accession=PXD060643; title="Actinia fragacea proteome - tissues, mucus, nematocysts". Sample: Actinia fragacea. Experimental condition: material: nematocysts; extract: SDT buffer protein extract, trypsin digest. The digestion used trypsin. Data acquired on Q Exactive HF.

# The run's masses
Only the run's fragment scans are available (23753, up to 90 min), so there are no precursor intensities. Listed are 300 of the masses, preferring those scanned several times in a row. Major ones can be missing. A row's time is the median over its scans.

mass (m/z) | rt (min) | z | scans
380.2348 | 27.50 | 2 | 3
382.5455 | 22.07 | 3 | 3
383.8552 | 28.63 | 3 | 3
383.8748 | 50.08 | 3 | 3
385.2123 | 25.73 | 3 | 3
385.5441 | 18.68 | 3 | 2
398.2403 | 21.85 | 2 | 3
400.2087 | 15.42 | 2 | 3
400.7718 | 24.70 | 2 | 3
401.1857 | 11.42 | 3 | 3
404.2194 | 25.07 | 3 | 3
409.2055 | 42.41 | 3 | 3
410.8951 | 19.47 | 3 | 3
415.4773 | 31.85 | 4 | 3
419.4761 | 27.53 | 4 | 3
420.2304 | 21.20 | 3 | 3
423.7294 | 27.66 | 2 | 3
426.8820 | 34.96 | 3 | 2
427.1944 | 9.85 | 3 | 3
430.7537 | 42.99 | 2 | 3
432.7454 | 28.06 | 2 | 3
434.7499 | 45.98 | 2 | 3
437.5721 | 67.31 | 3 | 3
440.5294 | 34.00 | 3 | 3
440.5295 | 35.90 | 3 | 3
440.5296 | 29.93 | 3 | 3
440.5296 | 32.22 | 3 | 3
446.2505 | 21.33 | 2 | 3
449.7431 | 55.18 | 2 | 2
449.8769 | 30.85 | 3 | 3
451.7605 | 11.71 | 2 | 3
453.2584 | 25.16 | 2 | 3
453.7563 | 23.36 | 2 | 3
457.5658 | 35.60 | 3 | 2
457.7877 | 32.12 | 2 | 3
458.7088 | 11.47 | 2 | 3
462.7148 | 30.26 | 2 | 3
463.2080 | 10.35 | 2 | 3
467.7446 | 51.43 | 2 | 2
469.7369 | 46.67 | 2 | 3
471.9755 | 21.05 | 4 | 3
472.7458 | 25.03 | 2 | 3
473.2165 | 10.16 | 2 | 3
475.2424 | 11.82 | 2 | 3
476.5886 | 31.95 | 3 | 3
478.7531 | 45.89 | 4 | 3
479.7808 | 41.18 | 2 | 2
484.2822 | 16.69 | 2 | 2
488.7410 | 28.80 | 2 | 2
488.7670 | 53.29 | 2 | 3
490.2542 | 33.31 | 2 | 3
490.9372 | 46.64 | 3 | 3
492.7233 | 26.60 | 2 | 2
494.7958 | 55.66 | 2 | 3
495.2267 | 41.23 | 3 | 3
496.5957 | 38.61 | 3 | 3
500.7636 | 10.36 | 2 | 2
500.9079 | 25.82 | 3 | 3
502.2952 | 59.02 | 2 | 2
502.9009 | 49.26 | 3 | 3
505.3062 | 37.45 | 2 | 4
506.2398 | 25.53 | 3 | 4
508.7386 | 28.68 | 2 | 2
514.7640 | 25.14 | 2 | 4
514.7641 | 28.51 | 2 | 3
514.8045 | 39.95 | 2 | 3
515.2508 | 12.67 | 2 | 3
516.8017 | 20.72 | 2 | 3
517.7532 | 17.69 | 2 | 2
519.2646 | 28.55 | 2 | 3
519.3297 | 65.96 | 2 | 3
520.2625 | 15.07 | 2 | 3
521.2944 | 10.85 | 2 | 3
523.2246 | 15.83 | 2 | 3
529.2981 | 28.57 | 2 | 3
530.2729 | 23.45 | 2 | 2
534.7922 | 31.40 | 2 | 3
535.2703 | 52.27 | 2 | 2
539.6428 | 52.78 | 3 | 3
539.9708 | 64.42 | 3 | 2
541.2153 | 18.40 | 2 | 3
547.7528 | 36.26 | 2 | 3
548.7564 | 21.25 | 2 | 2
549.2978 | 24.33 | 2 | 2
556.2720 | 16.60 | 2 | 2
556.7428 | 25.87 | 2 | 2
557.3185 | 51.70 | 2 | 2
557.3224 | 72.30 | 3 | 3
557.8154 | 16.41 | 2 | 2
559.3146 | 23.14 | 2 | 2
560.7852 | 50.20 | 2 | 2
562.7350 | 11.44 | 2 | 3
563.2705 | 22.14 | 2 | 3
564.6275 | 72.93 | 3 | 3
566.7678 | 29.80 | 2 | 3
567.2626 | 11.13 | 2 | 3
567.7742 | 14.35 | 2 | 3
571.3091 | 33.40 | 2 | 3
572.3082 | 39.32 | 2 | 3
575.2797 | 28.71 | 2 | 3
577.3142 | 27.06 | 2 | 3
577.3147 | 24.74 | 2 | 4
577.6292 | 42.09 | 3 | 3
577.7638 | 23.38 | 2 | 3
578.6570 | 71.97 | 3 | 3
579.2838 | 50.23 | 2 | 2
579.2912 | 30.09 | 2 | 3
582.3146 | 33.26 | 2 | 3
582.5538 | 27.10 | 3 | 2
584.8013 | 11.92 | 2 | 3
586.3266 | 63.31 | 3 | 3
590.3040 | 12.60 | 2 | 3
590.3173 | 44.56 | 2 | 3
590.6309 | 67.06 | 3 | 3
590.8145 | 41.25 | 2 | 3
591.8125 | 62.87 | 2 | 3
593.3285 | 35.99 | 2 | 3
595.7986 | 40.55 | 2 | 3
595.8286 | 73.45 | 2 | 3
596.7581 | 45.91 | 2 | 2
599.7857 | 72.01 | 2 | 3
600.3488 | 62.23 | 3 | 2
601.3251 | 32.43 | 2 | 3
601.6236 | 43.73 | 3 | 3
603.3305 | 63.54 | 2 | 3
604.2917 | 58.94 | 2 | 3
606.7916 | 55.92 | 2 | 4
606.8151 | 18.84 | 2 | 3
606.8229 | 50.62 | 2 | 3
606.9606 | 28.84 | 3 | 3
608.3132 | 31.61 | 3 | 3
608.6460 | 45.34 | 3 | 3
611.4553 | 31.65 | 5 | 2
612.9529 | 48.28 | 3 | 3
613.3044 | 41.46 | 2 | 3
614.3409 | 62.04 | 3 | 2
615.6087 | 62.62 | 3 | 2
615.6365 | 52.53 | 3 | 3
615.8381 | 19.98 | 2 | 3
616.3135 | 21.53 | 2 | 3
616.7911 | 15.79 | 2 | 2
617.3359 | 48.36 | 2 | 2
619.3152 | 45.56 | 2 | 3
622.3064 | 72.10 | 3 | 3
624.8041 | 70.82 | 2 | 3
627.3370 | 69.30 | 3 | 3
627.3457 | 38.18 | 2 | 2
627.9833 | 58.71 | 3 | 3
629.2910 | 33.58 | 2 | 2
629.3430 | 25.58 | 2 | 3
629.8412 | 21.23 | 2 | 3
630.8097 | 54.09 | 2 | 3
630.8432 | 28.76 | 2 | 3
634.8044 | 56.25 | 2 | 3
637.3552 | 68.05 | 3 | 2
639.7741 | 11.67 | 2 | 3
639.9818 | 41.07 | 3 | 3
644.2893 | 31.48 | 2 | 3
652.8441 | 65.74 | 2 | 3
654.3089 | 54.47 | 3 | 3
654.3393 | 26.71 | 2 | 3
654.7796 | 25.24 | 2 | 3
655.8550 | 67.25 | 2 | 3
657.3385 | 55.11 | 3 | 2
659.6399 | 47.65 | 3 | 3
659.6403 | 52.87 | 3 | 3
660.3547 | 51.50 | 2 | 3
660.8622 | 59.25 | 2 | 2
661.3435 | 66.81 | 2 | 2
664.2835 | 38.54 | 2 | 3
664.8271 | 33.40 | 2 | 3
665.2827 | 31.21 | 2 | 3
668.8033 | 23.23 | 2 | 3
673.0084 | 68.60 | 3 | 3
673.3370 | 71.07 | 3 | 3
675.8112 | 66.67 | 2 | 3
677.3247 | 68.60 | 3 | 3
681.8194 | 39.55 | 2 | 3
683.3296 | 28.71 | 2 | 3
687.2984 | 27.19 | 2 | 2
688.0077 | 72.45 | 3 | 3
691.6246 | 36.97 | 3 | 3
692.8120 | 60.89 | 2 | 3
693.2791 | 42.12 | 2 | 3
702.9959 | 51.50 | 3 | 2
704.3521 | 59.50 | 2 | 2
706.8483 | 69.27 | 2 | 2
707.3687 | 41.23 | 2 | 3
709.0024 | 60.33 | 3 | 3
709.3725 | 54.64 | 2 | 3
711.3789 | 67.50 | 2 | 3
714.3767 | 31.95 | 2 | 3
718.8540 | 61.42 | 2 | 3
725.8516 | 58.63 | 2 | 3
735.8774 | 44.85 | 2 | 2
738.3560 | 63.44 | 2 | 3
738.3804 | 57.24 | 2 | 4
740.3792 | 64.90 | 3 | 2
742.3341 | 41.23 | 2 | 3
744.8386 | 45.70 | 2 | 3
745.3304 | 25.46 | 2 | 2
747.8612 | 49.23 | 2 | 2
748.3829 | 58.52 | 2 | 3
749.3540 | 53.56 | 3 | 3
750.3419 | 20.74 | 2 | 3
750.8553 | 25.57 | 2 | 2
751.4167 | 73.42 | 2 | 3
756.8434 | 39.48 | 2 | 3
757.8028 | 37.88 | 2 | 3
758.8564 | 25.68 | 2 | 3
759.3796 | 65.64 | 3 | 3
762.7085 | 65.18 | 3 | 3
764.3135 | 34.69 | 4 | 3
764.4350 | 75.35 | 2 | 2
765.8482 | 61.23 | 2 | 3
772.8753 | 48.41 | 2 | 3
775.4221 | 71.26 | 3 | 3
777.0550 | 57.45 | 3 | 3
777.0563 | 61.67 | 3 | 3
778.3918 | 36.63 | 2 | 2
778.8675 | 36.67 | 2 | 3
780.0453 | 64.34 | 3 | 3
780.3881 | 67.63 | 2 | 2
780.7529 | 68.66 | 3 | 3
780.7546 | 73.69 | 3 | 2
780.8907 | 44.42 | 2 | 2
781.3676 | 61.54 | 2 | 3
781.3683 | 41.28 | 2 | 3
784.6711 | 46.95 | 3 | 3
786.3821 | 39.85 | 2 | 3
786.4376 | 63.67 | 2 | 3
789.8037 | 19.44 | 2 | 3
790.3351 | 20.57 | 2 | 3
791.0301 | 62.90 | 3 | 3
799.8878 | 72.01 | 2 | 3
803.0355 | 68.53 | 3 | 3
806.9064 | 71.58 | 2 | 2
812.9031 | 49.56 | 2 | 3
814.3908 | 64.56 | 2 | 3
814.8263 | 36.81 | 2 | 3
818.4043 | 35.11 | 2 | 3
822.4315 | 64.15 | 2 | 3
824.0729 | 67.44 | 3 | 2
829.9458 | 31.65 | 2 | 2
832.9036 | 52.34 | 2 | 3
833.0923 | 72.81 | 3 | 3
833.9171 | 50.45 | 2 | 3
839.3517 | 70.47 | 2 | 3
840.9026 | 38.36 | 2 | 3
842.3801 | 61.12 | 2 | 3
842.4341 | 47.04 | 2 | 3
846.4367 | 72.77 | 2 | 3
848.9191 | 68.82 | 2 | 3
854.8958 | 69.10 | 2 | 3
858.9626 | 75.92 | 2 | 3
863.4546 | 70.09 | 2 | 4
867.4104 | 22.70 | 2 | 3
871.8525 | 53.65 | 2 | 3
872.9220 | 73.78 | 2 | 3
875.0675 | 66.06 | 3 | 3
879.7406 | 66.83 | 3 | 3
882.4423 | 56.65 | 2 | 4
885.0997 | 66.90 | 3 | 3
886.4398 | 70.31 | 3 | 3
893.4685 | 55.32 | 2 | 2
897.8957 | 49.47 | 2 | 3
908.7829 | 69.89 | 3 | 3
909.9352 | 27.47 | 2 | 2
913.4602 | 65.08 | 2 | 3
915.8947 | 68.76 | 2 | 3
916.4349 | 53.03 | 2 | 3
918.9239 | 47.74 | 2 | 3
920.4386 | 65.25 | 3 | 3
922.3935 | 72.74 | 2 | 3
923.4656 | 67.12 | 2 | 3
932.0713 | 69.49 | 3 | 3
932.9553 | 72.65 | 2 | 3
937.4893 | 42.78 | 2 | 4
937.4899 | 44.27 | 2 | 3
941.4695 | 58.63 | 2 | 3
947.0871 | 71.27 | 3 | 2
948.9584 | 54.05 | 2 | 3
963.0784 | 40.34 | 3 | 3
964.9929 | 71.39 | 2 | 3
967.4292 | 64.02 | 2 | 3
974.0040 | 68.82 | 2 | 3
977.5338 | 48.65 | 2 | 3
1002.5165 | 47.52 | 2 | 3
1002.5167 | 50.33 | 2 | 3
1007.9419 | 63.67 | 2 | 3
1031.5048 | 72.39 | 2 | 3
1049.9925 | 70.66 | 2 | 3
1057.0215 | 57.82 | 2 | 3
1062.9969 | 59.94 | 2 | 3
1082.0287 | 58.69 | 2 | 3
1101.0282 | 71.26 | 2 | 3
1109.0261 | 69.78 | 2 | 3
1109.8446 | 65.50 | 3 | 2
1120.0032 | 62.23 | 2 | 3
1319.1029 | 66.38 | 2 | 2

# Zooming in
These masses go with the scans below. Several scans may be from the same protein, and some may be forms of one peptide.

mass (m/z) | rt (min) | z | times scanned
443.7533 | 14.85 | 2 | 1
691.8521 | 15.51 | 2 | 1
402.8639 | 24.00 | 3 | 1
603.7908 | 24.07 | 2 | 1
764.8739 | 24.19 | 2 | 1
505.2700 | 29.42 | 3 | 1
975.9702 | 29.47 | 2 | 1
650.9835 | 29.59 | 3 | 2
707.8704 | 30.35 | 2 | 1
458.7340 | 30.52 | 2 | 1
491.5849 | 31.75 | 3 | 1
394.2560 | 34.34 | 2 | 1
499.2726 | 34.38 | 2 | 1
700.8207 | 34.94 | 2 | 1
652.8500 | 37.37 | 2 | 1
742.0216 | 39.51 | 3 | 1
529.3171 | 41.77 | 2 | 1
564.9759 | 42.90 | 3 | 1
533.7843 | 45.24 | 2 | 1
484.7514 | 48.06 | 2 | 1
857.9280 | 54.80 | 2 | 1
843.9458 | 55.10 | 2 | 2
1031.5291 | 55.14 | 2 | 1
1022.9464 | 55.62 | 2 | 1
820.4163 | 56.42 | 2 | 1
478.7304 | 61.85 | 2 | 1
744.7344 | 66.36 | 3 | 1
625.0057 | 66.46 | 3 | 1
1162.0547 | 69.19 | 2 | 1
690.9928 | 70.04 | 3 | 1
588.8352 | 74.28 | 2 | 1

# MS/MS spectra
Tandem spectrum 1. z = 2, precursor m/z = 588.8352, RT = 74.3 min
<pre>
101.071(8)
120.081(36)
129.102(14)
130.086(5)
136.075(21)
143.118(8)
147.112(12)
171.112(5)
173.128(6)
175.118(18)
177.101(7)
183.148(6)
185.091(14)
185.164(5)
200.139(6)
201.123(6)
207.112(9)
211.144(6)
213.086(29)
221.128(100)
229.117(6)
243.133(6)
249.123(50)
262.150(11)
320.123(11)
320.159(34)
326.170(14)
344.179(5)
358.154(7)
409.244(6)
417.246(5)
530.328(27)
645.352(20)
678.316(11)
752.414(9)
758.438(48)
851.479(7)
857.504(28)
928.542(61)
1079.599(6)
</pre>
Likeliest peptide: TFAVIDILER (confidence 0.99)
Annotation: 175.12: y1+; 417.25: y3+; 530.33: y4+; 645.35: y5+; 758.44: y6+; 857.50: y7+; 928.54: y8+; 249.12: b2+; 320.16: b3+; 221.13: a2+; 143.12: AV-CO internal; 171.11: AV internal; 201.12: ID-CO internal; 229.12: ID internal; 243.13: LE internal; 120.08: imm F

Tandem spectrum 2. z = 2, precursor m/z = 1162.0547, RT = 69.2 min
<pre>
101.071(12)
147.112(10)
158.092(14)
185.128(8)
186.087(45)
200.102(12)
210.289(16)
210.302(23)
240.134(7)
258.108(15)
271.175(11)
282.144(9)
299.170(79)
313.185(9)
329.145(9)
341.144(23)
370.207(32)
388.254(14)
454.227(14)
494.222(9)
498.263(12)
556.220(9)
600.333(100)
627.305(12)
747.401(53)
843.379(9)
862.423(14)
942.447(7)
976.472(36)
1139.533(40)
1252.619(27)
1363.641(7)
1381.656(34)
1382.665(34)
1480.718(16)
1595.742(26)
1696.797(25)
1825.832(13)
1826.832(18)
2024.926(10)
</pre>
Likeliest peptide: NALAQETDVELYNDFPDQIK (confidence 0.99)
Annotation: 147.11: y1+; 388.25: y3+; 600.33: y5+; 747.40: y6+; 862.42: y7+; 976.47: y8+; 1139.53: y9+; 1252.62: y10+; 1381.66: y11+; 1480.72: y12+; 1595.74: y13+; 1696.80: y14+; 1825.83: y15+; 2024.93: y17+; 186.09: b2+; 299.17: b3+; 370.21: b4+; 498.26: b5+; 627.31: b6+; 843.38: b8+; 942.45: b9+; 1363.64: y11-H2O+; 282.14: b3-NH3+; 158.09: a2+; 271.18: a3+; 185.13: AL internal; 200.10: AQ internal; 258.11: QE internal; 313.19: LAQ internal; 329.15: AQE internal; 341.14: PDQ internal; 454.23: PDQI internal; 101.07: imm Q; 1382.67: y11+ isotope; 1826.83: y15+ isotope

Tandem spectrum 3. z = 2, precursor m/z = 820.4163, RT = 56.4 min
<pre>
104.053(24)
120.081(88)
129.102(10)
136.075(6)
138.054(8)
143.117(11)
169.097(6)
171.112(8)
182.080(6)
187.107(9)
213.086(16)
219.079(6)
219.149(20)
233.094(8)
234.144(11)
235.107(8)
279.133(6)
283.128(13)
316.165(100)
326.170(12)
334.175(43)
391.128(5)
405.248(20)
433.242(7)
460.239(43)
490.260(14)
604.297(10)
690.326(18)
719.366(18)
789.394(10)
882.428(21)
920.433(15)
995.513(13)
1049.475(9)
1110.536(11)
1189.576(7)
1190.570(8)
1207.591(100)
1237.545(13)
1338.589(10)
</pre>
Likeliest peptide: VSFVPDIYTQTQNK (confidence 0.99)
Annotation: 490.26: y4+; 719.37: y6+; 882.43: y7+; 995.51: y8+; 1110.54: y9+; 1207.59: y10+; 604.30: y10++; 187.11: b2+; 334.18: b3+; 433.24: b4+; 129.10: y1-H2O+; 1189.58: y10-H2O+; 1190.57: y10-NH3+; 169.10: b2-H2O+; 316.17: b3-H2O+; 405.25: a4+; 213.09: PD internal; 235.11: SF internal; 326.17: PDI internal; 120.08: imm F; 136.08: imm Y

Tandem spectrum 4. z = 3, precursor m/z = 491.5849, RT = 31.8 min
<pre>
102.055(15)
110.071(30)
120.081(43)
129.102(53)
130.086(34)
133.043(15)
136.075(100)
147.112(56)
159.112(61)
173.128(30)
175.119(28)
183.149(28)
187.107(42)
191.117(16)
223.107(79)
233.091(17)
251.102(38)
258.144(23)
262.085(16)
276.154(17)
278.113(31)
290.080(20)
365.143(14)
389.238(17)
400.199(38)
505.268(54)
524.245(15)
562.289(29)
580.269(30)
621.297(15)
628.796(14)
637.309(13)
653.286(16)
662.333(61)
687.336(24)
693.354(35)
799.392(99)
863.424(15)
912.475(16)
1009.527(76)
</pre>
Likeliest peptide: VSYNPIHGTDIEK (confidence 0.99)
Annotation: 147.11: y1+; 276.15: y2+; 389.24: y3+; 662.33: y6+; 799.39: y7+; 400.20: y7++; 912.48: y8+; 1009.53: y9+; 505.27: y9++; 562.29: y10++; 687.34: y12++; 187.11: b2+; 129.10: y1-H2O+; 130.09: y1-NH3+; 258.14: y2-H2O+; 159.11: a2+; 223.11: SY-CO internal; 233.09: SY-H2O internal; 251.10: SY internal; 278.11: YN internal; 365.14: SYN internal; 621.30: PIHGTD internal; 102.06: imm E; 110.07: imm H; 136.08: imm Y

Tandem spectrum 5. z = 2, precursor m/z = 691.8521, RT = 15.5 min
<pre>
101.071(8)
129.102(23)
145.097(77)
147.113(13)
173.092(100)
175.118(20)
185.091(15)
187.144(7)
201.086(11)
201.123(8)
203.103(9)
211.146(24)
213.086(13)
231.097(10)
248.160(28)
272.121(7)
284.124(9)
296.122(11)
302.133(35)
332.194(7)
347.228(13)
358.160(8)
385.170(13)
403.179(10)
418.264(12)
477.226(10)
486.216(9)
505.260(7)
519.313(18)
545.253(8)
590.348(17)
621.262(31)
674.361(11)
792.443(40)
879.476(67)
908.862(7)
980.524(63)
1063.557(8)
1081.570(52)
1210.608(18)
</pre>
Likeliest peptide: ATETYRRASEAK (confidence 0.65); alternatively other (confidence 0.35)
Annotation: 147.11: y1+; 505.26: y5+; 980.52: y8+; 1081.57: y9+; 1210.61: y10+; 173.09: b2+; 302.13: b3+; 403.18: b4+; 129.10: y1-H2O+; 201.12: y2-NH3+; 1063.56: y9-H2O+; 284.12: b3-H2O+; 385.17: b4-H2O+; 145.10: a2+; 201.09: EA internal; 203.10: TE-CO internal; 213.09: TE-H2O internal; 231.10: TE internal

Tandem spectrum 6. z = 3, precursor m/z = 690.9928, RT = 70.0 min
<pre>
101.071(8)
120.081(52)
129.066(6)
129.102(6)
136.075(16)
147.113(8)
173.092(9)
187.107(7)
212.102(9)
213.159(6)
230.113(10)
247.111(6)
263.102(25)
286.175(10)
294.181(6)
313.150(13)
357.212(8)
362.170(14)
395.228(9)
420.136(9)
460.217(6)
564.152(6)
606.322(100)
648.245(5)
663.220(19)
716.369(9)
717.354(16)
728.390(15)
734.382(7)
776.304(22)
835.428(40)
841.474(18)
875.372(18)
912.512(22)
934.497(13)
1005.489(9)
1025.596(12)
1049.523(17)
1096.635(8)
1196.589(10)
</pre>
Likeliest peptide: GADC[Carbamidomethyl]C[Carbamidomethyl]VLVFDVTQPNTFK (confidence 0.99)
Annotation: 147.11: y1+; 294.18: y2+; 395.23: y3+; 606.32: y5+; 734.38: y6+; 835.43: y7+; 934.50: y8+; 1049.52: y9+; 1196.59: y10+; 129.07: b2+; 564.15: b5+; 663.22: b6+; 776.30: b7+; 875.37: b8+; 129.10: y1-H2O+; 716.37: y6-H2O+; 717.35: y6-NH3+; 101.07: a2+; 212.10: PN internal; 213.16: VL internal; 230.11: TQ internal; 263.10: FD internal; 313.15: PNT internal; 362.17: VFD internal; 420.14: C[Carbamidomethyl]C[Carbamidomethyl]V internal; 460.22: PNTF internal; 120.08: imm F

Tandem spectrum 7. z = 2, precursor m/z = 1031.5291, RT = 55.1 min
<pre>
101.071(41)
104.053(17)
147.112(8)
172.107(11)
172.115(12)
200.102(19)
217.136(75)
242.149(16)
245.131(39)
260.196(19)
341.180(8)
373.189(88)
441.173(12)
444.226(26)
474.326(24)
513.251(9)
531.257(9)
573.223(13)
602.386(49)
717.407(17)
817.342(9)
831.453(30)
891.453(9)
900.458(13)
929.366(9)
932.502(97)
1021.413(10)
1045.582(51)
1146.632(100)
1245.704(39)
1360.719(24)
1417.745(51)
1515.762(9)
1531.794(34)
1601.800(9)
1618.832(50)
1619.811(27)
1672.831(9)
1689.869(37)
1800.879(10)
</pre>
Likeliest peptide: MIQASNGDVTITNDGATILK (confidence 0.99)
Annotation: 147.11: y1+; 260.20: y2+; 474.33: y4+; 602.39: y6+; 717.41: y7+; 831.45: y8+; 932.50: y9+; 1045.58: y10+; 1146.63: y11+; 1245.70: y12+; 1360.72: y13+; 1417.75: y14+; 1531.79: y15+; 1618.83: y16+; 1689.87: y17+; 245.13: b2+; 373.19: b3+; 444.23: b4+; 531.26: b5+; 817.34: b8+; 1601.80: y16-NH3+; 1672.83: y17-NH3+; 1800.88: y18-NH3+; 900.46: y18-H2O++; 513.25: b5-H2O+; 217.14: a2+; 172.11: QA-CO internal; 200.10: QA internal; 242.15: IQ internal; 101.07: imm Q; 104.05: imm M

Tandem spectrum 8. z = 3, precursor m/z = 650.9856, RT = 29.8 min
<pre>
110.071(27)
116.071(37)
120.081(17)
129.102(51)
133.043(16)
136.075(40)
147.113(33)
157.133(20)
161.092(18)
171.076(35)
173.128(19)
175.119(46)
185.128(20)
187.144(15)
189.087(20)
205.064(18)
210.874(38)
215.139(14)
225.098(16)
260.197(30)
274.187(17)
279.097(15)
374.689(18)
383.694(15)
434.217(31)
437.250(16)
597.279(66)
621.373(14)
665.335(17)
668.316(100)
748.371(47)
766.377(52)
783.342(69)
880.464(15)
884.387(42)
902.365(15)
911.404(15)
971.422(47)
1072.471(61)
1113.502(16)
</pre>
Likeliest peptide: LAQHSQTLTSTDAYC[Carbamidomethyl]VR (confidence 0.99)
Annotation: 175.12: y1+; 274.19: y2+; 434.22: y3+; 597.28: y4+; 668.32: y5+; 783.34: y6+; 884.39: y7+; 971.42: y8+; 1072.47: y9+; 185.13: b2+; 665.34: b6+; 766.38: b7+; 383.69: b7++; 748.37: b7-H2O+; 374.69: b7-H2O++; 157.13: a2+; 161.09: TS-CO internal; 171.08: TS-H2O internal; 187.14: TL-CO internal; 189.09: TS internal; 215.14: TL internal; 225.10: HS internal; 110.07: imm H; 133.04: imm C(cam); 136.08: imm Y

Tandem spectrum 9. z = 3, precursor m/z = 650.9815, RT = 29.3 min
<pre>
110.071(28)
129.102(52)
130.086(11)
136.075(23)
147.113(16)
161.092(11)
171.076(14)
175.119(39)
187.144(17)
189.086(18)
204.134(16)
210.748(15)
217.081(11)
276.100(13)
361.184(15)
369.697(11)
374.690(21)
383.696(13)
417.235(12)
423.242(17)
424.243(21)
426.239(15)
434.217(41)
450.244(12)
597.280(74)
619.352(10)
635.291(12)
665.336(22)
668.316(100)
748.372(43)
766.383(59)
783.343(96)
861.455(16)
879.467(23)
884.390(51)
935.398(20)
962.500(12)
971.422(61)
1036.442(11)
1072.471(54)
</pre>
Same precursor as scan 8. The peaks in common include scan 8's y1+, y3+, y4+, y5+, y6+, y7+, y8+ and y9+.
Likeliest peptide: LAQHSQTLTSTDAYC[Carbamidomethyl]VR (confidence 0.99)
Annotation: 175.12: y1+; 434.22: y3+; 597.28: y4+; 668.32: y5+; 783.34: y6+; 884.39: y7+; 971.42: y8+; 1072.47: y9+; 450.24: b4+; 665.34: b6+; 766.38: b7+; 383.70: b7++; 879.47: b8+; 635.29: y11-NH3++; 748.37: b7-H2O+; 374.69: b7-H2O++; 861.46: b8-H2O+; 962.50: b9-H2O+; 161.09: TS-CO internal; 171.08: TS-H2O internal; 189.09: TS internal; 217.08: TD internal; 110.07: imm H; 136.08: imm Y

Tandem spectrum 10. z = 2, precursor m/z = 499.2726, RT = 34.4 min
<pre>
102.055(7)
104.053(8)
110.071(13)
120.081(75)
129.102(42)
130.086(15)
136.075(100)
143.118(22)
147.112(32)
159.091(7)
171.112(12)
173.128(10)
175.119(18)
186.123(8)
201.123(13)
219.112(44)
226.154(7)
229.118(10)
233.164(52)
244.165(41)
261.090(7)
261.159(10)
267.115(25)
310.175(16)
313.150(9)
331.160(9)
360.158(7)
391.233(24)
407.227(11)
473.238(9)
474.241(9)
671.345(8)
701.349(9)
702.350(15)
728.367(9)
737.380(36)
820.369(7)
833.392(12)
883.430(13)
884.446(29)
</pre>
Likeliest peptide: IFGTTAYPK (confidence 0.99)
Annotation: 147.11: y1+; 244.17: y2+; 407.23: y3+; 737.38: y7+; 884.45: y8+; 261.16: b2+; 129.10: y1-H2O+; 130.09: y1-NH3+; 226.15: y2-H2O+; 233.16: a2+; 331.16: GTTA internal; 120.08: imm F; 136.08: imm Y

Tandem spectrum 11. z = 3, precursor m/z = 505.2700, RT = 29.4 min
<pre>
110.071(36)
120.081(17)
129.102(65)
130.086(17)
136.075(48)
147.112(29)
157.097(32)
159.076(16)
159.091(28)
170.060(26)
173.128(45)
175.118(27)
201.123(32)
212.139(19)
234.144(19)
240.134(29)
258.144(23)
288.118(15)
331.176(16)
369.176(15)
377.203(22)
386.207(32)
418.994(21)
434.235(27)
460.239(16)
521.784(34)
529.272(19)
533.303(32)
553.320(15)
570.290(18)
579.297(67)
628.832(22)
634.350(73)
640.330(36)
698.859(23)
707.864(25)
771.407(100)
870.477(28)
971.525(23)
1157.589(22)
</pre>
Likeliest peptide: unidentified

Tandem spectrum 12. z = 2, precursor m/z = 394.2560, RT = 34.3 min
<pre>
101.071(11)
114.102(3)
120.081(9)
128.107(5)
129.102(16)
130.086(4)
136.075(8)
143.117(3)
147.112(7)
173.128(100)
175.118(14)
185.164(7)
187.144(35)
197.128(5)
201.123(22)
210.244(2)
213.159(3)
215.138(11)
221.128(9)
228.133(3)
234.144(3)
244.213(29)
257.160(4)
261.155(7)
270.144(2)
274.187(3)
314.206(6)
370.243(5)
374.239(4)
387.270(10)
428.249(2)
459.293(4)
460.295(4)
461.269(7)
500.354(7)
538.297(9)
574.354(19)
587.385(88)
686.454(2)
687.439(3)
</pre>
Likeliest peptide: TVSILVR (confidence 0.99)
Annotation: 175.12: y1+; 274.19: y2+; 387.27: y3+; 500.35: y4+; 587.39: y5+; 686.45: y6+; 201.12: b2+; 257.16: y2-NH3+; 370.24: y3-NH3+; 270.14: b3-H2O+; 173.13: a2+; 185.16: LV-CO internal; 213.16: LV internal; 314.21: SIL internal

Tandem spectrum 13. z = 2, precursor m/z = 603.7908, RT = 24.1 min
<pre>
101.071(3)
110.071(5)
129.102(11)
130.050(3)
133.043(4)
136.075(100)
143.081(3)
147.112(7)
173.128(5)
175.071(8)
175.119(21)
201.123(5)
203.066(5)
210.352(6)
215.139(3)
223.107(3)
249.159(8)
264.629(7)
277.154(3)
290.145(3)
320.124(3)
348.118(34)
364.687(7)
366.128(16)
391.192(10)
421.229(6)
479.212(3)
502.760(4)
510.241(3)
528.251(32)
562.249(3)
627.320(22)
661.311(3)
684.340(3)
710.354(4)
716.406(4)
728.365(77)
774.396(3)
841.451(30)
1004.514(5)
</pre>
Likeliest peptide: DSYITVHTDR (confidence 0.99)
Annotation: 175.12: y1+; 290.15: y2+; 391.19: y3+; 528.25: y4+; 627.32: y5+; 728.37: y6+; 364.69: y6++; 841.45: y7+; 421.23: y7++; 1004.51: y8+; 502.76: y8++; 203.07: b2+; 366.13: b3+; 479.21: b4+; 510.24: y4-H2O+; 710.35: y6-H2O+; 348.12: b3-H2O+; 562.25: b5-H2O+; 661.31: b6-H2O+; 175.07: a2+; 173.13: TV-CO internal; 201.12: TV internal; 215.14: IT internal; 249.16: YI-CO internal; 277.15: YI internal; 110.07: imm H; 136.08: imm Y

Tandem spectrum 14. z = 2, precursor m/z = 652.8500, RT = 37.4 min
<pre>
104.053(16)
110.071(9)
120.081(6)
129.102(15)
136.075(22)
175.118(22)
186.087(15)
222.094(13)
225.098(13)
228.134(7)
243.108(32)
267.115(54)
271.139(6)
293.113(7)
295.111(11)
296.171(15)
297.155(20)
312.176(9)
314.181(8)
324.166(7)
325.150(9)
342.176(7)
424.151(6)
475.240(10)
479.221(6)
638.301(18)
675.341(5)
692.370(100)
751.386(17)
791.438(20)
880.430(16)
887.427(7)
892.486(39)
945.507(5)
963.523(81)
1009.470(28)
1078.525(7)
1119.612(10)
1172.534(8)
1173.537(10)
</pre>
Likeliest peptide: ANGVATVPYTVGR (confidence 0.99)
Annotation: 175.12: y1+; 692.37: y6+; 791.44: y7+; 892.49: y8+; 963.52: y9+; 1119.61: y11+; 186.09: b2+; 243.11: b3+; 342.18: b4+; 314.18: y3-NH3+; 675.34: y6-NH3+; 945.51: y9-H2O+; 225.10: b3-H2O+; 324.17: b4-H2O+; 325.15: b4-NH3+; 228.13: GVA internal; 271.14: NGV internal; 136.08: imm Y
Probably mixed in: MYEELYYHR/2 at m/z 652.29, with 295.11: b2+; 312.18: y2+; 424.15: b3+; 475.24: y3+; 638.30: y4+; 751.39: y5+; 880.43: y6+; 1009.47: y7+; 1172.53: y8+

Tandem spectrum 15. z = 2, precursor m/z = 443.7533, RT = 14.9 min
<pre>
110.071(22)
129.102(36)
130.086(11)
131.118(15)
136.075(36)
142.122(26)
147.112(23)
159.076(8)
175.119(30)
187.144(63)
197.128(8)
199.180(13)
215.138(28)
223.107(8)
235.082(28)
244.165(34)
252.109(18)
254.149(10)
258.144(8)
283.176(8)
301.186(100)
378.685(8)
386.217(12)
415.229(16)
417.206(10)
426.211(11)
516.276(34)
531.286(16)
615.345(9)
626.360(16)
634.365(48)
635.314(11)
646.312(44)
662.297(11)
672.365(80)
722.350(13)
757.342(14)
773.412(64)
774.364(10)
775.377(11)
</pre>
Likeliest peptide: ITGVTNPGK (confidence 0.99)
Annotation: 147.11: y1+; 301.19: y3+; 415.23: y4+; 516.28: y5+; 615.35: y6+; 672.37: y7+; 773.41: y8+; 215.14: b2+; 129.10: y1-H2O+; 130.09: y1-NH3+; 283.18: y3-H2O+; 197.13: b2-H2O+; 254.15: b3-H2O+; 187.14: a2+; 244.17: a3+; 159.08: TG internal; 258.14: TGV internal

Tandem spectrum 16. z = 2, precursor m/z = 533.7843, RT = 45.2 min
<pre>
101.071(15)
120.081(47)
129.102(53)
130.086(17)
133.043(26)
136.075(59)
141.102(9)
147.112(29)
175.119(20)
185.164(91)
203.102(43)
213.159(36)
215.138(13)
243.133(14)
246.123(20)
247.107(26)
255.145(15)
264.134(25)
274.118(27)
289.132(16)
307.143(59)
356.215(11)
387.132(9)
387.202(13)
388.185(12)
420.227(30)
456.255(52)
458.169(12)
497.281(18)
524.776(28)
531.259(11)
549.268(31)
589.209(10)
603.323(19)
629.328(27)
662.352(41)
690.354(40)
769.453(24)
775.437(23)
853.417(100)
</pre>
Likeliest peptide: QYILEIC[Carbamidomethyl]K (confidence 0.99)
Annotation: 147.11: y1+; 307.14: y2+; 420.23: y3+; 549.27: y4+; 662.35: y5+; 775.44: y6+; 129.10: y1-H2O+; 130.09: y1-NH3+; 289.13: y2-H2O+; 531.26: y4-H2O+; 274.12: b2-H2O+; 387.20: b3-H2O+; 388.19: b3-NH3+; 629.33: b5-H2O+; 101.07: a1+; 264.13: a2+; 524.78: precursor-H2O++; 356.22: ILE internal; 133.04: imm C(cam); 136.08: imm Y

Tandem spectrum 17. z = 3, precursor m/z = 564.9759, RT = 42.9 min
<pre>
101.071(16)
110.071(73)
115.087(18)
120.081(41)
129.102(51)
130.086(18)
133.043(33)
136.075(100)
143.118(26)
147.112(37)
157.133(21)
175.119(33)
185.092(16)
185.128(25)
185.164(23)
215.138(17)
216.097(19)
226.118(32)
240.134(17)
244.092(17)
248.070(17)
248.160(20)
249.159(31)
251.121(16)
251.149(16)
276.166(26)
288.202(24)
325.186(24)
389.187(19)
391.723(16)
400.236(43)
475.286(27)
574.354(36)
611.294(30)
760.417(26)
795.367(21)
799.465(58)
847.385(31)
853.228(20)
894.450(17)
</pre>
Likeliest peptide: C[Carbamidomethyl]SILHPSVPQVVQTK (confidence 0.99)
Annotation: 147.11: y1+; 248.16: y2+; 475.29: y4+; 574.35: y5+; 799.47: y7+; 400.24: y7++; 248.07: b2+; 611.29: b5+; 894.45: b8+; 129.10: y1-H2O+; 130.09: y1-NH3+; 391.72: y7-NH3++; 389.19: b7-H2O++; 133.04: a1+; 185.09: PS internal; 226.12: PQ internal; 251.15: LH internal; 325.19: VPQ internal; 101.07: imm Q; 110.07: imm H

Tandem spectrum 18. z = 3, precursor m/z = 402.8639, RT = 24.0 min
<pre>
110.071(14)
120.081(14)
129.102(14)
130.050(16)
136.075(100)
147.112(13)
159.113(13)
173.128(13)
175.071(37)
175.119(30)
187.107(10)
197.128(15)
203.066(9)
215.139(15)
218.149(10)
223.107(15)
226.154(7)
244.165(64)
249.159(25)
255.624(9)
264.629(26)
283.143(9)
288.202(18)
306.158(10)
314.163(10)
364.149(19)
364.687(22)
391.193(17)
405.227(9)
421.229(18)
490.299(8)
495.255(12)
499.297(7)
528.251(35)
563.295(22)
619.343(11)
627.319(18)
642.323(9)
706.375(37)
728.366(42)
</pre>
Same neutral mass as scan 13, at another charge and at about the same time. Recurring here: scan 13's b2+, y1+, y3+, y4+, y5+, y6+, y6++ and y7++.
Likeliest peptide: DSYITVHTDR (confidence 0.99)
Annotation: 175.12: y1+; 391.19: y3+; 528.25: y4+; 264.63: y4++; 627.32: y5+; 314.16: y5++; 728.37: y6+; 364.69: y6++; 421.23: y7++; 203.07: b2+; 255.62: y4-H2O++; 175.07: a2+; 197.13: IT-H2O internal; 215.14: IT internal; 110.07: imm H; 136.08: imm Y

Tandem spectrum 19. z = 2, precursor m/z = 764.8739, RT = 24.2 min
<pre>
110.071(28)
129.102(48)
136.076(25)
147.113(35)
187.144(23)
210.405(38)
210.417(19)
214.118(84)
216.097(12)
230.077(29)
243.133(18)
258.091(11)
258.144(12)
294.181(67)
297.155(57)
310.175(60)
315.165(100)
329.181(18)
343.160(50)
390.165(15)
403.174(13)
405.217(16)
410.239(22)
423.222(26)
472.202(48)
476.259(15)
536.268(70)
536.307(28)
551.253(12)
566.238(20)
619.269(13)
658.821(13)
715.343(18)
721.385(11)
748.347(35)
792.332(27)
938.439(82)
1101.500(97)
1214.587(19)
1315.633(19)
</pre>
Likeliest peptide: unidentified

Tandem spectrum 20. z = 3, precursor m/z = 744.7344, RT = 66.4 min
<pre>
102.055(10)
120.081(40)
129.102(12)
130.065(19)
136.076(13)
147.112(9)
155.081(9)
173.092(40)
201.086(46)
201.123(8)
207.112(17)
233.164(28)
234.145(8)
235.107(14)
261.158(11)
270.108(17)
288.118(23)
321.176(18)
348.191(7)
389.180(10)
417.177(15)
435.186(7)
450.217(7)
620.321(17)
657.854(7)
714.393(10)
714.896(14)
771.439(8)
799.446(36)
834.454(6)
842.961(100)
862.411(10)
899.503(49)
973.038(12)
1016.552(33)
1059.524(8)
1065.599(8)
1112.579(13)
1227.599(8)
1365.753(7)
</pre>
Likeliest peptide: AESFISGIIVRPINDGLESSK (confidence 0.99)
Annotation: 147.11: y1+; 234.15: y2+; 321.18: y3+; 450.22: y4+; 620.32: y6+; 1059.52: y10+; 657.85: y12++; 714.39: y13++; 799.45: y15++; 842.96: y16++; 899.50: y17++; 973.04: y18++; 1016.55: y19++; 201.09: b2+; 288.12: b3+; 435.19: b4+; 129.10: y1-H2O+; 834.45: y16-NH3++; 270.11: b3-H2O+; 417.18: b4-H2O+; 173.09: a2+; 201.12: IS internal; 207.11: SF-CO internal; 233.16: FI-CO internal; 235.11: SF internal; 261.16: FI internal; 348.19: SFI internal; 102.06: imm E; 120.08: imm F; 714.90: y13++ isotope

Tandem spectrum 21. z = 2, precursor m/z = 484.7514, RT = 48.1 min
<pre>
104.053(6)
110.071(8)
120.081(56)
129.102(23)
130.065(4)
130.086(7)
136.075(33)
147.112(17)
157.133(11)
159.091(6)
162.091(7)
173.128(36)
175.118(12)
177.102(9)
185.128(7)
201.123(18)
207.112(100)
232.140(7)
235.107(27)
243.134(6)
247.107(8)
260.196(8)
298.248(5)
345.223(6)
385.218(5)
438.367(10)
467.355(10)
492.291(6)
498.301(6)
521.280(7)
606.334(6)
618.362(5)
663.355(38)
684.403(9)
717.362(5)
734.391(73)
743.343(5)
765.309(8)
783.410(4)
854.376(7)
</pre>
Likeliest peptide: SFAGNFLGR (confidence 0.99)
Annotation: 175.12: y1+; 232.14: y2+; 345.22: y3+; 492.29: y4+; 606.33: y5+; 663.36: y6+; 734.39: y7+; 235.11: b2+; 717.36: y7-NH3+; 207.11: a2+; 120.08: imm F

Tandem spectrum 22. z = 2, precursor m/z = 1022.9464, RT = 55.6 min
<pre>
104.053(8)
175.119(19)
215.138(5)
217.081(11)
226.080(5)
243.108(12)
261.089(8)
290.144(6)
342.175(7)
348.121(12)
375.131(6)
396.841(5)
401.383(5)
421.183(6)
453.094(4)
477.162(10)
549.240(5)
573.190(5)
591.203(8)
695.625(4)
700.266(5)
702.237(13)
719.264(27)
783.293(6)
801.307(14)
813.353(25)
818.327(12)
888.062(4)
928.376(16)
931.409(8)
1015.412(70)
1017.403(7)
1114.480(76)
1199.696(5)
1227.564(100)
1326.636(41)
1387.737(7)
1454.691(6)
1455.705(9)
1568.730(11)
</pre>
Likeliest peptide: TDMENQVIVSDYTQMDR (confidence 0.90)
Annotation: 175.12: y1+; 290.14: y2+; 421.18: y3+; 549.24: y4+; 813.35: y6+; 928.38: y7+; 1015.41: y8+; 1114.48: y9+; 1227.56: y10+; 1326.64: y11+; 1454.69: y12+; 1568.73: y13+; 217.08: b2+; 348.12: b3+; 477.16: b4+; 591.20: b5+; 719.26: b6+; 818.33: b7+; 931.41: b8+; 573.19: b5-H2O+; 702.24: b6-NH3+; 801.31: b7-NH3+; 243.11: NQ internal; 261.09: ME internal; 342.18: NQV internal; 375.13: MEN internal; 104.05: imm M; 1455.71: y12+ isotope

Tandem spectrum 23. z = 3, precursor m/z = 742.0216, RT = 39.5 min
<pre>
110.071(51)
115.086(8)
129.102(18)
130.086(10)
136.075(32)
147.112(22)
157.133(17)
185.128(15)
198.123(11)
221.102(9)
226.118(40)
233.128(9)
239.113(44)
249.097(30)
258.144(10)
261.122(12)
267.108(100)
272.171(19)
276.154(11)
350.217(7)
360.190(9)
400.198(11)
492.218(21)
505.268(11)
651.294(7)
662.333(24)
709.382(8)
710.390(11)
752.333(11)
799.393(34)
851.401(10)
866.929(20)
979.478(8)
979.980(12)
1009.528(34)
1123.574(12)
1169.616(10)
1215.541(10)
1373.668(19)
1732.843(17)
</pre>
Relative to scan 4, the neutral mass is about 751.31 Da heavier. Shared peaks include scan 4's y1+, y2+, y6+, y7+, y7++, y9+ and y9++.
Likeliest peptide: HEPQPYVSYNPIHGTDIEK (confidence 0.90)
Annotation: 147.11: y1+; 276.15: y2+; 662.33: y6+; 799.39: y7+; 400.20: y7++; 1009.53: y9+; 505.27: y9++; 1123.57: y10+; 1373.67: y12+; 1732.84: y15+; 866.93: y15++; 979.48: y17++; 267.11: b2+; 492.22: b4+; 752.33: b6+; 851.40: b7+; 1215.54: b10+; 129.10: y1-H2O+; 130.09: y1-NH3+; 258.14: y2-H2O+; 249.10: b2-H2O+; 239.11: a2+; 198.12: PQ-CO internal; 226.12: PQ internal; 233.13: PY-CO internal; 261.12: PY internal; 360.19: PYV internal; 110.07: imm H; 136.08: imm Y; 979.98: y17++ isotope

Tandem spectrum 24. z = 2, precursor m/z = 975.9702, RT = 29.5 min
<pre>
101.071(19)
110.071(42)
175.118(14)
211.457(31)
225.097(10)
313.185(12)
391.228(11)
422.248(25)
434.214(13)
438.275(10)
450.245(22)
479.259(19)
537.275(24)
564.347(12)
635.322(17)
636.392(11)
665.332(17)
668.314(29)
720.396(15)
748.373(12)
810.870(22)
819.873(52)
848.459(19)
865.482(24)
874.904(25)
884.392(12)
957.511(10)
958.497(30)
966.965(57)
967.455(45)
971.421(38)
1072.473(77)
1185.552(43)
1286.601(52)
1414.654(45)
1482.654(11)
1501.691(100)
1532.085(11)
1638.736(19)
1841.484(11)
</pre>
Same neutral mass as scan 9, at another charge and at about the same time. Recurring here: scan 9's b4+, b6+, y1+, y3+, y5+, y7+, y8+ and y9+.
Likeliest peptide: LAQHSQTLTSTDAYC[Carbamidomethyl]VR (confidence 0.99)
Annotation: 175.12: y1+; 434.21: y3+; 668.31: y5+; 884.39: y7+; 971.42: y8+; 1072.47: y9+; 1185.55: y10+; 1286.60: y11+; 1414.65: y12+; 1501.69: y13+; 1638.74: y14+; 819.87: y14++; 313.19: b3+; 450.25: b4+; 537.28: b5+; 665.33: b6+; 810.87: y14-H2O++; 874.90: y15-H2O++; 748.37: b7-H2O+; 422.25: a4+; 966.97: precursor-H2O++; 967.46: precursor-NH3++; 225.10: HS internal; 101.07: imm Q; 110.07: imm H

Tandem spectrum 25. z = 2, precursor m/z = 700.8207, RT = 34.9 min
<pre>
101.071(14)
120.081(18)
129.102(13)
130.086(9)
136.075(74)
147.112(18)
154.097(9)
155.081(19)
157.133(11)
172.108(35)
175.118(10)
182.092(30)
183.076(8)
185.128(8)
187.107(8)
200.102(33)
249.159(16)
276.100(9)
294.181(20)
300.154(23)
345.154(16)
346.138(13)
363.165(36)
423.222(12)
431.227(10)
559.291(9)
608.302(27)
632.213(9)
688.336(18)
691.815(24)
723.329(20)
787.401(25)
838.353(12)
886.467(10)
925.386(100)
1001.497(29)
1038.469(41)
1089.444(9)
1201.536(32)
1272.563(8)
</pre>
Likeliest peptide: not identified

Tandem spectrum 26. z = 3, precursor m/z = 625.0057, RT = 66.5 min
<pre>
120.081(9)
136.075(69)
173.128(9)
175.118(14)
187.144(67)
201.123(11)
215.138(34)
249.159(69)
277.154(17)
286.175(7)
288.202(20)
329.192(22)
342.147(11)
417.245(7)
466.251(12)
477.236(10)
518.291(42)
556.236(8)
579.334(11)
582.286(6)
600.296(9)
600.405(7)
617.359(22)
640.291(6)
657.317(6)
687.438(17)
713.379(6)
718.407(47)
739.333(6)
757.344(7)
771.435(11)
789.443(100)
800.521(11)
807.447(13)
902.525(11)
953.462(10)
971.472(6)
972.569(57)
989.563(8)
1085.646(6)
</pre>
Likeliest peptide: TLAENAGLNSIATVTELR (confidence 0.99)
Annotation: 175.12: y1+; 288.20: y2+; 417.25: y3+; 518.29: y4+; 617.36: y5+; 718.41: y6+; 789.44: y7+; 902.53: y8+; 989.56: y9+; 215.14: b2+; 286.18: b3+; 600.30: b6+; 657.32: b7+; 971.47: b10+; 771.44: y7-H2O+; 582.29: b6-H2O+; 640.29: b7-NH3+; 953.46: b10-H2O+; 187.14: a2+; 173.13: SI-CO internal; 201.12: SI internal

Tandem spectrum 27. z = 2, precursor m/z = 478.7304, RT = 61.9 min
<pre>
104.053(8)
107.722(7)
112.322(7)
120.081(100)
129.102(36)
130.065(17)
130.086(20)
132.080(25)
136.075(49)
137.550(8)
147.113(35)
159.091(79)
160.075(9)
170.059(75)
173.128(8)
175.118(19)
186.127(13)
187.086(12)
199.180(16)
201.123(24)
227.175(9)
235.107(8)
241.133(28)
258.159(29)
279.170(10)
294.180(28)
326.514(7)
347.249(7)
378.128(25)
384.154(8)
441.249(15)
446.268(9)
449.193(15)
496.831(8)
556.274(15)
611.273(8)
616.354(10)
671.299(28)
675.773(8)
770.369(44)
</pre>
Likeliest peptide: WVDDFFK (confidence 0.99)
Annotation: 147.11: y1+; 294.18: y2+; 441.25: y3+; 556.27: y4+; 671.30: y5+; 770.37: y6+; 129.10: y1-H2O+; 130.09: y1-NH3+; 258.16: a2+; 378.13: DDF internal; 120.08: imm F; 159.09: imm W

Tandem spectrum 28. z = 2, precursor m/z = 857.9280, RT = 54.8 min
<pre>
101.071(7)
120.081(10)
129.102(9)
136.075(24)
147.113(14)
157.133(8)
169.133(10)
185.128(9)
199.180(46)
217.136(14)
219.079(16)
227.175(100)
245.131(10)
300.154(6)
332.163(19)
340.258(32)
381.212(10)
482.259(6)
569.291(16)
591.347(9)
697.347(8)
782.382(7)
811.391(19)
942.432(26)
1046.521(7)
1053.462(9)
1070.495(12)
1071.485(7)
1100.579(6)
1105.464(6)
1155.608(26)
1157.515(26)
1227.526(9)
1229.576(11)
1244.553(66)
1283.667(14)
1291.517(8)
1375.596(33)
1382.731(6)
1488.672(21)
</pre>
Likeliest peptide: ILLMSSQMNQSTSFK (confidence 0.99)
Annotation: 147.11: y1+; 381.21: y3+; 482.26: y4+; 569.29: y5+; 697.35: y6+; 811.39: y7+; 942.43: y8+; 1070.50: y9+; 1157.52: y10+; 1244.55: y11+; 1375.60: y12+; 1488.67: y13+; 227.18: b2+; 340.26: b3+; 129.10: y1-H2O+; 1053.46: y9-NH3+; 1227.53: y11-NH3+; 199.18: a2+; 217.14: LM-CO internal; 219.08: MS internal; 245.13: LM internal; 332.16: LMS internal; 101.07: imm Q; 120.08: imm F

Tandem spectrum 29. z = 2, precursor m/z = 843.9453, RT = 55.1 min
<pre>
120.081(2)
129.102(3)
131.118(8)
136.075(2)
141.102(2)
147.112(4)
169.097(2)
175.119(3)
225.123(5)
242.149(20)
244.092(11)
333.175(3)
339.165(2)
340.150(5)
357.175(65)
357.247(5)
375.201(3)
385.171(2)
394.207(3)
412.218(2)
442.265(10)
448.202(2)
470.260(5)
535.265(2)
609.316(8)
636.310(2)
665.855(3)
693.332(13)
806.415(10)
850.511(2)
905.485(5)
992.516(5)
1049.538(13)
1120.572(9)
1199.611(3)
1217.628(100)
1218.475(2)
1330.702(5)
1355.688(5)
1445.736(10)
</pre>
Likeliest peptide: LQDLPAGSVIGTC[Carbamidomethyl]SLR (confidence 0.99)
Annotation: 175.12: y1+; 535.27: y4+; 636.31: y5+; 693.33: y6+; 806.42: y7+; 905.49: y8+; 992.52: y9+; 1049.54: y10+; 1120.57: y11+; 1217.63: y12+; 609.32: y12++; 1330.70: y13+; 665.86: y13++; 1445.74: y14+; 242.15: b2+; 357.18: b3+; 470.26: b4+; 1199.61: y12-H2O+; 225.12: b2-NH3+; 339.17: b3-H2O+; 340.15: b3-NH3+; 442.27: a4+; 141.10: PA-CO internal; 169.10: PA internal; 244.09: QD internal; 412.22: PAGSV internal

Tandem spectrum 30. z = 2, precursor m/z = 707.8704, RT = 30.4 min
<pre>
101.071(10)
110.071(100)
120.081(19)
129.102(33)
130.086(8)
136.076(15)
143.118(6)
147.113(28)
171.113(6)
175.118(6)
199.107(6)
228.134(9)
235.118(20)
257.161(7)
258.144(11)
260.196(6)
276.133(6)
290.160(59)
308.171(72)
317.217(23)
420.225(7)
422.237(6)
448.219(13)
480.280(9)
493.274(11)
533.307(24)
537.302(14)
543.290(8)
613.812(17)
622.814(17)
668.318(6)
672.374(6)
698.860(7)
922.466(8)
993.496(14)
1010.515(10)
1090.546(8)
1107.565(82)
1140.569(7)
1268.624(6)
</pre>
Likeliest peptide: GIHPTTVSEAFQK (confidence 0.99)
Annotation: 147.11: y1+; 422.24: y3+; 493.27: y4+; 1010.52: y9+; 1107.57: y10+; 622.81: y11++; 171.11: b2+; 308.17: b3+; 922.47: b9+; 993.50: b10+; 1140.57: b11+; 1268.62: b12+; 129.10: y1-H2O+; 130.09: y1-NH3+; 257.16: y2-H2O+; 258.14: y2-NH3+; 1090.55: y10-NH3+; 613.81: y11-H2O++; 290.16: b3-H2O+; 143.12: a2+; 698.86: precursor-H2O++; 199.11: PT internal; 235.12: HP internal; 276.13: FQ internal; 101.07: imm Q; 110.07: imm H; 120.08: imm F

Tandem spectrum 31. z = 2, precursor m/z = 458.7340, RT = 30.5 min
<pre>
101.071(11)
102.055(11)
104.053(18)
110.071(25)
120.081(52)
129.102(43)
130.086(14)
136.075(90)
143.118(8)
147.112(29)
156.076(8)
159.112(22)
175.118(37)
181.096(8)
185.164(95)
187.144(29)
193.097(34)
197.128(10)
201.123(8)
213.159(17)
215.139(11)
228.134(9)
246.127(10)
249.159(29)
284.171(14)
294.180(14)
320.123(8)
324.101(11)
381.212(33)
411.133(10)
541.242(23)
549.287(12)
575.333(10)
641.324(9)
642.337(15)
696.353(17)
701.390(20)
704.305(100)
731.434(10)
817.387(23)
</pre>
Likeliest peptide: VIYC[Carbamidomethyl]SFK (confidence 0.99)
Annotation: 147.11: y1+; 294.18: y2+; 381.21: y3+; 541.24: y4+; 704.31: y5+; 817.39: y6+; 213.16: b2+; 129.10: y1-H2O+; 130.09: y1-NH3+; 185.16: a2+; 324.10: YC[Carbamidomethyl] internal; 411.13: YC[Carbamidomethyl]S internal; 120.08: imm F; 136.08: imm Y

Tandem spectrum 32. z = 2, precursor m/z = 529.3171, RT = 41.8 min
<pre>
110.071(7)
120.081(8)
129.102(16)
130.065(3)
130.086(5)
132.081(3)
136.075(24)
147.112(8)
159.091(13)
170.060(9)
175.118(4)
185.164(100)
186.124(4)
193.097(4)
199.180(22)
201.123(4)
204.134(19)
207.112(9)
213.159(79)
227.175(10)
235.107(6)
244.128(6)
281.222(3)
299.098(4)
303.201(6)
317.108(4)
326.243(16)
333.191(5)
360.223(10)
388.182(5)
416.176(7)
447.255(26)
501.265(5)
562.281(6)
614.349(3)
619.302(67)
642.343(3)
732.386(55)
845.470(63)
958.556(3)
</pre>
Likeliest peptide: VIILGDSGVGK (confidence 0.95)
Annotation: 147.11: y1+; 204.13: y2+; 303.20: y3+; 360.22: y4+; 447.26: y5+; 562.28: y6+; 619.30: y7+; 732.39: y8+; 845.47: y9+; 958.56: y10+; 213.16: b2+; 326.24: b3+; 129.10: y1-H2O+; 130.09: y1-NH3+; 186.12: y2-H2O+; 185.16: a2+; 199.18: II-CO internal; 227.18: II internal; 244.13: SGV internal; 317.11: GDSG internal

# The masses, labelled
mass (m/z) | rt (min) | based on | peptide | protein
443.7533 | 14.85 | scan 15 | ITGVTNPGK | T-complex protein 1 subunit delta (A0A6P8HBP9)
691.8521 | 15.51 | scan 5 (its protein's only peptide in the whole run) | ATETYRRASEAK (uncertain) | Bifunctional TH2 protein, mitochondrial-like (A0A6P8J5V2), if the peptide is right (rests on one peptide)
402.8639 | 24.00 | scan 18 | DSYITVHTDR | Metalloendopeptidase (A0A6P8ID79)
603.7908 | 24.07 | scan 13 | DSYITVHTDR | Metalloendopeptidase (A0A6P8ID79)
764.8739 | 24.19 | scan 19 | unknown | -
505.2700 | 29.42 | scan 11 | unknown | -
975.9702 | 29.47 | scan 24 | LAQHSQTLTSTDAYC[Carbamidomethyl]VR | T-complex protein 1 subunit delta (A0A6P8HBP9)
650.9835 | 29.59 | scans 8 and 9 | LAQHSQTLTSTDAYC[Carbamidomethyl]VR | T-complex protein 1 subunit delta (A0A6P8HBP9)
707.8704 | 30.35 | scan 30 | GIHPTTVSEAFQK | T-complex protein 1 subunit delta (A0A6P8HBP9)
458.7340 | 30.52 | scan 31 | VIYC[Carbamidomethyl]SFK | Uncharacterized protein LOC116306451 (A0A6P8J2T4)
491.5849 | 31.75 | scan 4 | VSYNPIHGTDIEK | Uncharacterized protein LOC116306451 (A0A6P8J2T4)
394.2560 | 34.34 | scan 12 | TVSILVR | T-complex protein 1 subunit delta (A0A6P8HBP9)
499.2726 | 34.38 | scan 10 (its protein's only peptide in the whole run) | IFGTTAYPK | Uncharacterized protein LOC116298301 (A0A6P8I501) (rests on one peptide)
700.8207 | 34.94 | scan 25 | unknown | -
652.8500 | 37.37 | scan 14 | ANGVATVPYTVGR | Metalloendopeptidase (A0A6P8ID79)
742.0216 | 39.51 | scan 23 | HEPQPYVSYNPIHGTDIEK | Uncharacterized protein LOC116306451 (A0A6P8J2T4)
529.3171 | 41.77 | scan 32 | VIILGDSGVGK | Ras-related protein Rab-7a (A0A6P8IIF8)
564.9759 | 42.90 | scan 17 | C[Carbamidomethyl]SILHPSVPQVVQTK | Uncharacterized protein LOC116306451 (A0A6P8J2T4)
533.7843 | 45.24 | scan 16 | QYILEIC[Carbamidomethyl]K | T-complex protein 1 subunit delta (A0A6P8HBP9)
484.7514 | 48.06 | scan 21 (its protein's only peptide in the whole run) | SFAGNFLGR | Golgi apparatus membrane protein TVP23 homolog (A0A6P8J6A7) (rests on one peptide)
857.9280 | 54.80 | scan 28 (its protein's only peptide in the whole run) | ILLMSSQMNQSTSFK | Uncharacterized protein LOC116305990 isoform X1 (A0A6P8IWU0) (rests on one peptide)
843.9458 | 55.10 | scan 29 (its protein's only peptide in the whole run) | LQDLPAGSVIGTC[Carbamidomethyl]SLR | hydroxymethylbilane synthase (A0A6P8HTS0) (rests on one peptide)
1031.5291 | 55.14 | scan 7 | MIQASNGDVTITNDGATILK | T-complex protein 1 subunit delta (A0A6P8HBP9)
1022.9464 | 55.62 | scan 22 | TDMENQVIVSDYTQMDR | T-complex protein 1 subunit delta (A0A6P8HBP9)
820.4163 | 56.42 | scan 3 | VSFVPDIYTQTQNK | E3 UFM1-protein ligase 1 homolog (A0A6P8J4U1)
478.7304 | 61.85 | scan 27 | WVDDFFK | E3 UFM1-protein ligase 1 homolog (A0A6P8J4U1)
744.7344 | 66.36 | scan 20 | AESFISGIIVRPINDGLESSK | Uncharacterized protein LOC116306451 (A0A6P8J2T4)
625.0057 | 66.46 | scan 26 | TLAENAGLNSIATVTELR | T-complex protein 1 subunit delta (A0A6P8HBP9)
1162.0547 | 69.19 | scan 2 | NALAQETDVELYNDFPDQIK | Ras-related protein Rab-7a (A0A6P8IIF8)
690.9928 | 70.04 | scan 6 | GADC[Carbamidomethyl]C[Carbamidomethyl]VLVFDVTQPNTFK | Ras-related protein Rab-7a (A0A6P8IIF8)
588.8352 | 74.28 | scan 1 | TFAVIDILER | Uncharacterized protein LOC116306451 (A0A6P8J2T4)

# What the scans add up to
- Scans 1, 4, 17, 20, 23 and 31: 6 peptides of Uncharacterized protein LOC116306451 (LOC116306451, A0A6P8J2T4, Actinia tenebrosa). These scans cover residues 27-45, 112-121, 127-133, 163-177 and 181-201 of its 287 residues.
- Scans 2, 6 and 32: 3 peptides of Ras-related protein Rab-7a (LOC116301417, A0A6P8IIF8, Actinia tenebrosa). These scans cover residues 11-21, 80-97 and 172-191 of its 205 residues.
- Scans 3 and 27: 2 peptides of E3 UFM1-protein ligase 1 homolog (LOC116308395, A0A6P8J4U1, Actinia tenebrosa). These scans cover residues 215-235 of its 637 residues.
- Scans 7, 8, 9, 12, 15, 16, 22, 24, 26 and 30: 8 peptides of T-complex protein 1 subunit delta (LOC116287567, A0A6P8HBP9, Actinia tenebrosa). These scans cover residues 57-76, 124-136, 257-273, 280-287, 374-389, 434-450 and 462-479 of its 537 residues.
- Scans 13, 14 and 18: 2 peptides of Metalloendopeptidase (LOC116298854, A0A6P8ID79, Actinia tenebrosa). These scans cover residues 138-150 and 238-247 of its 450 residues.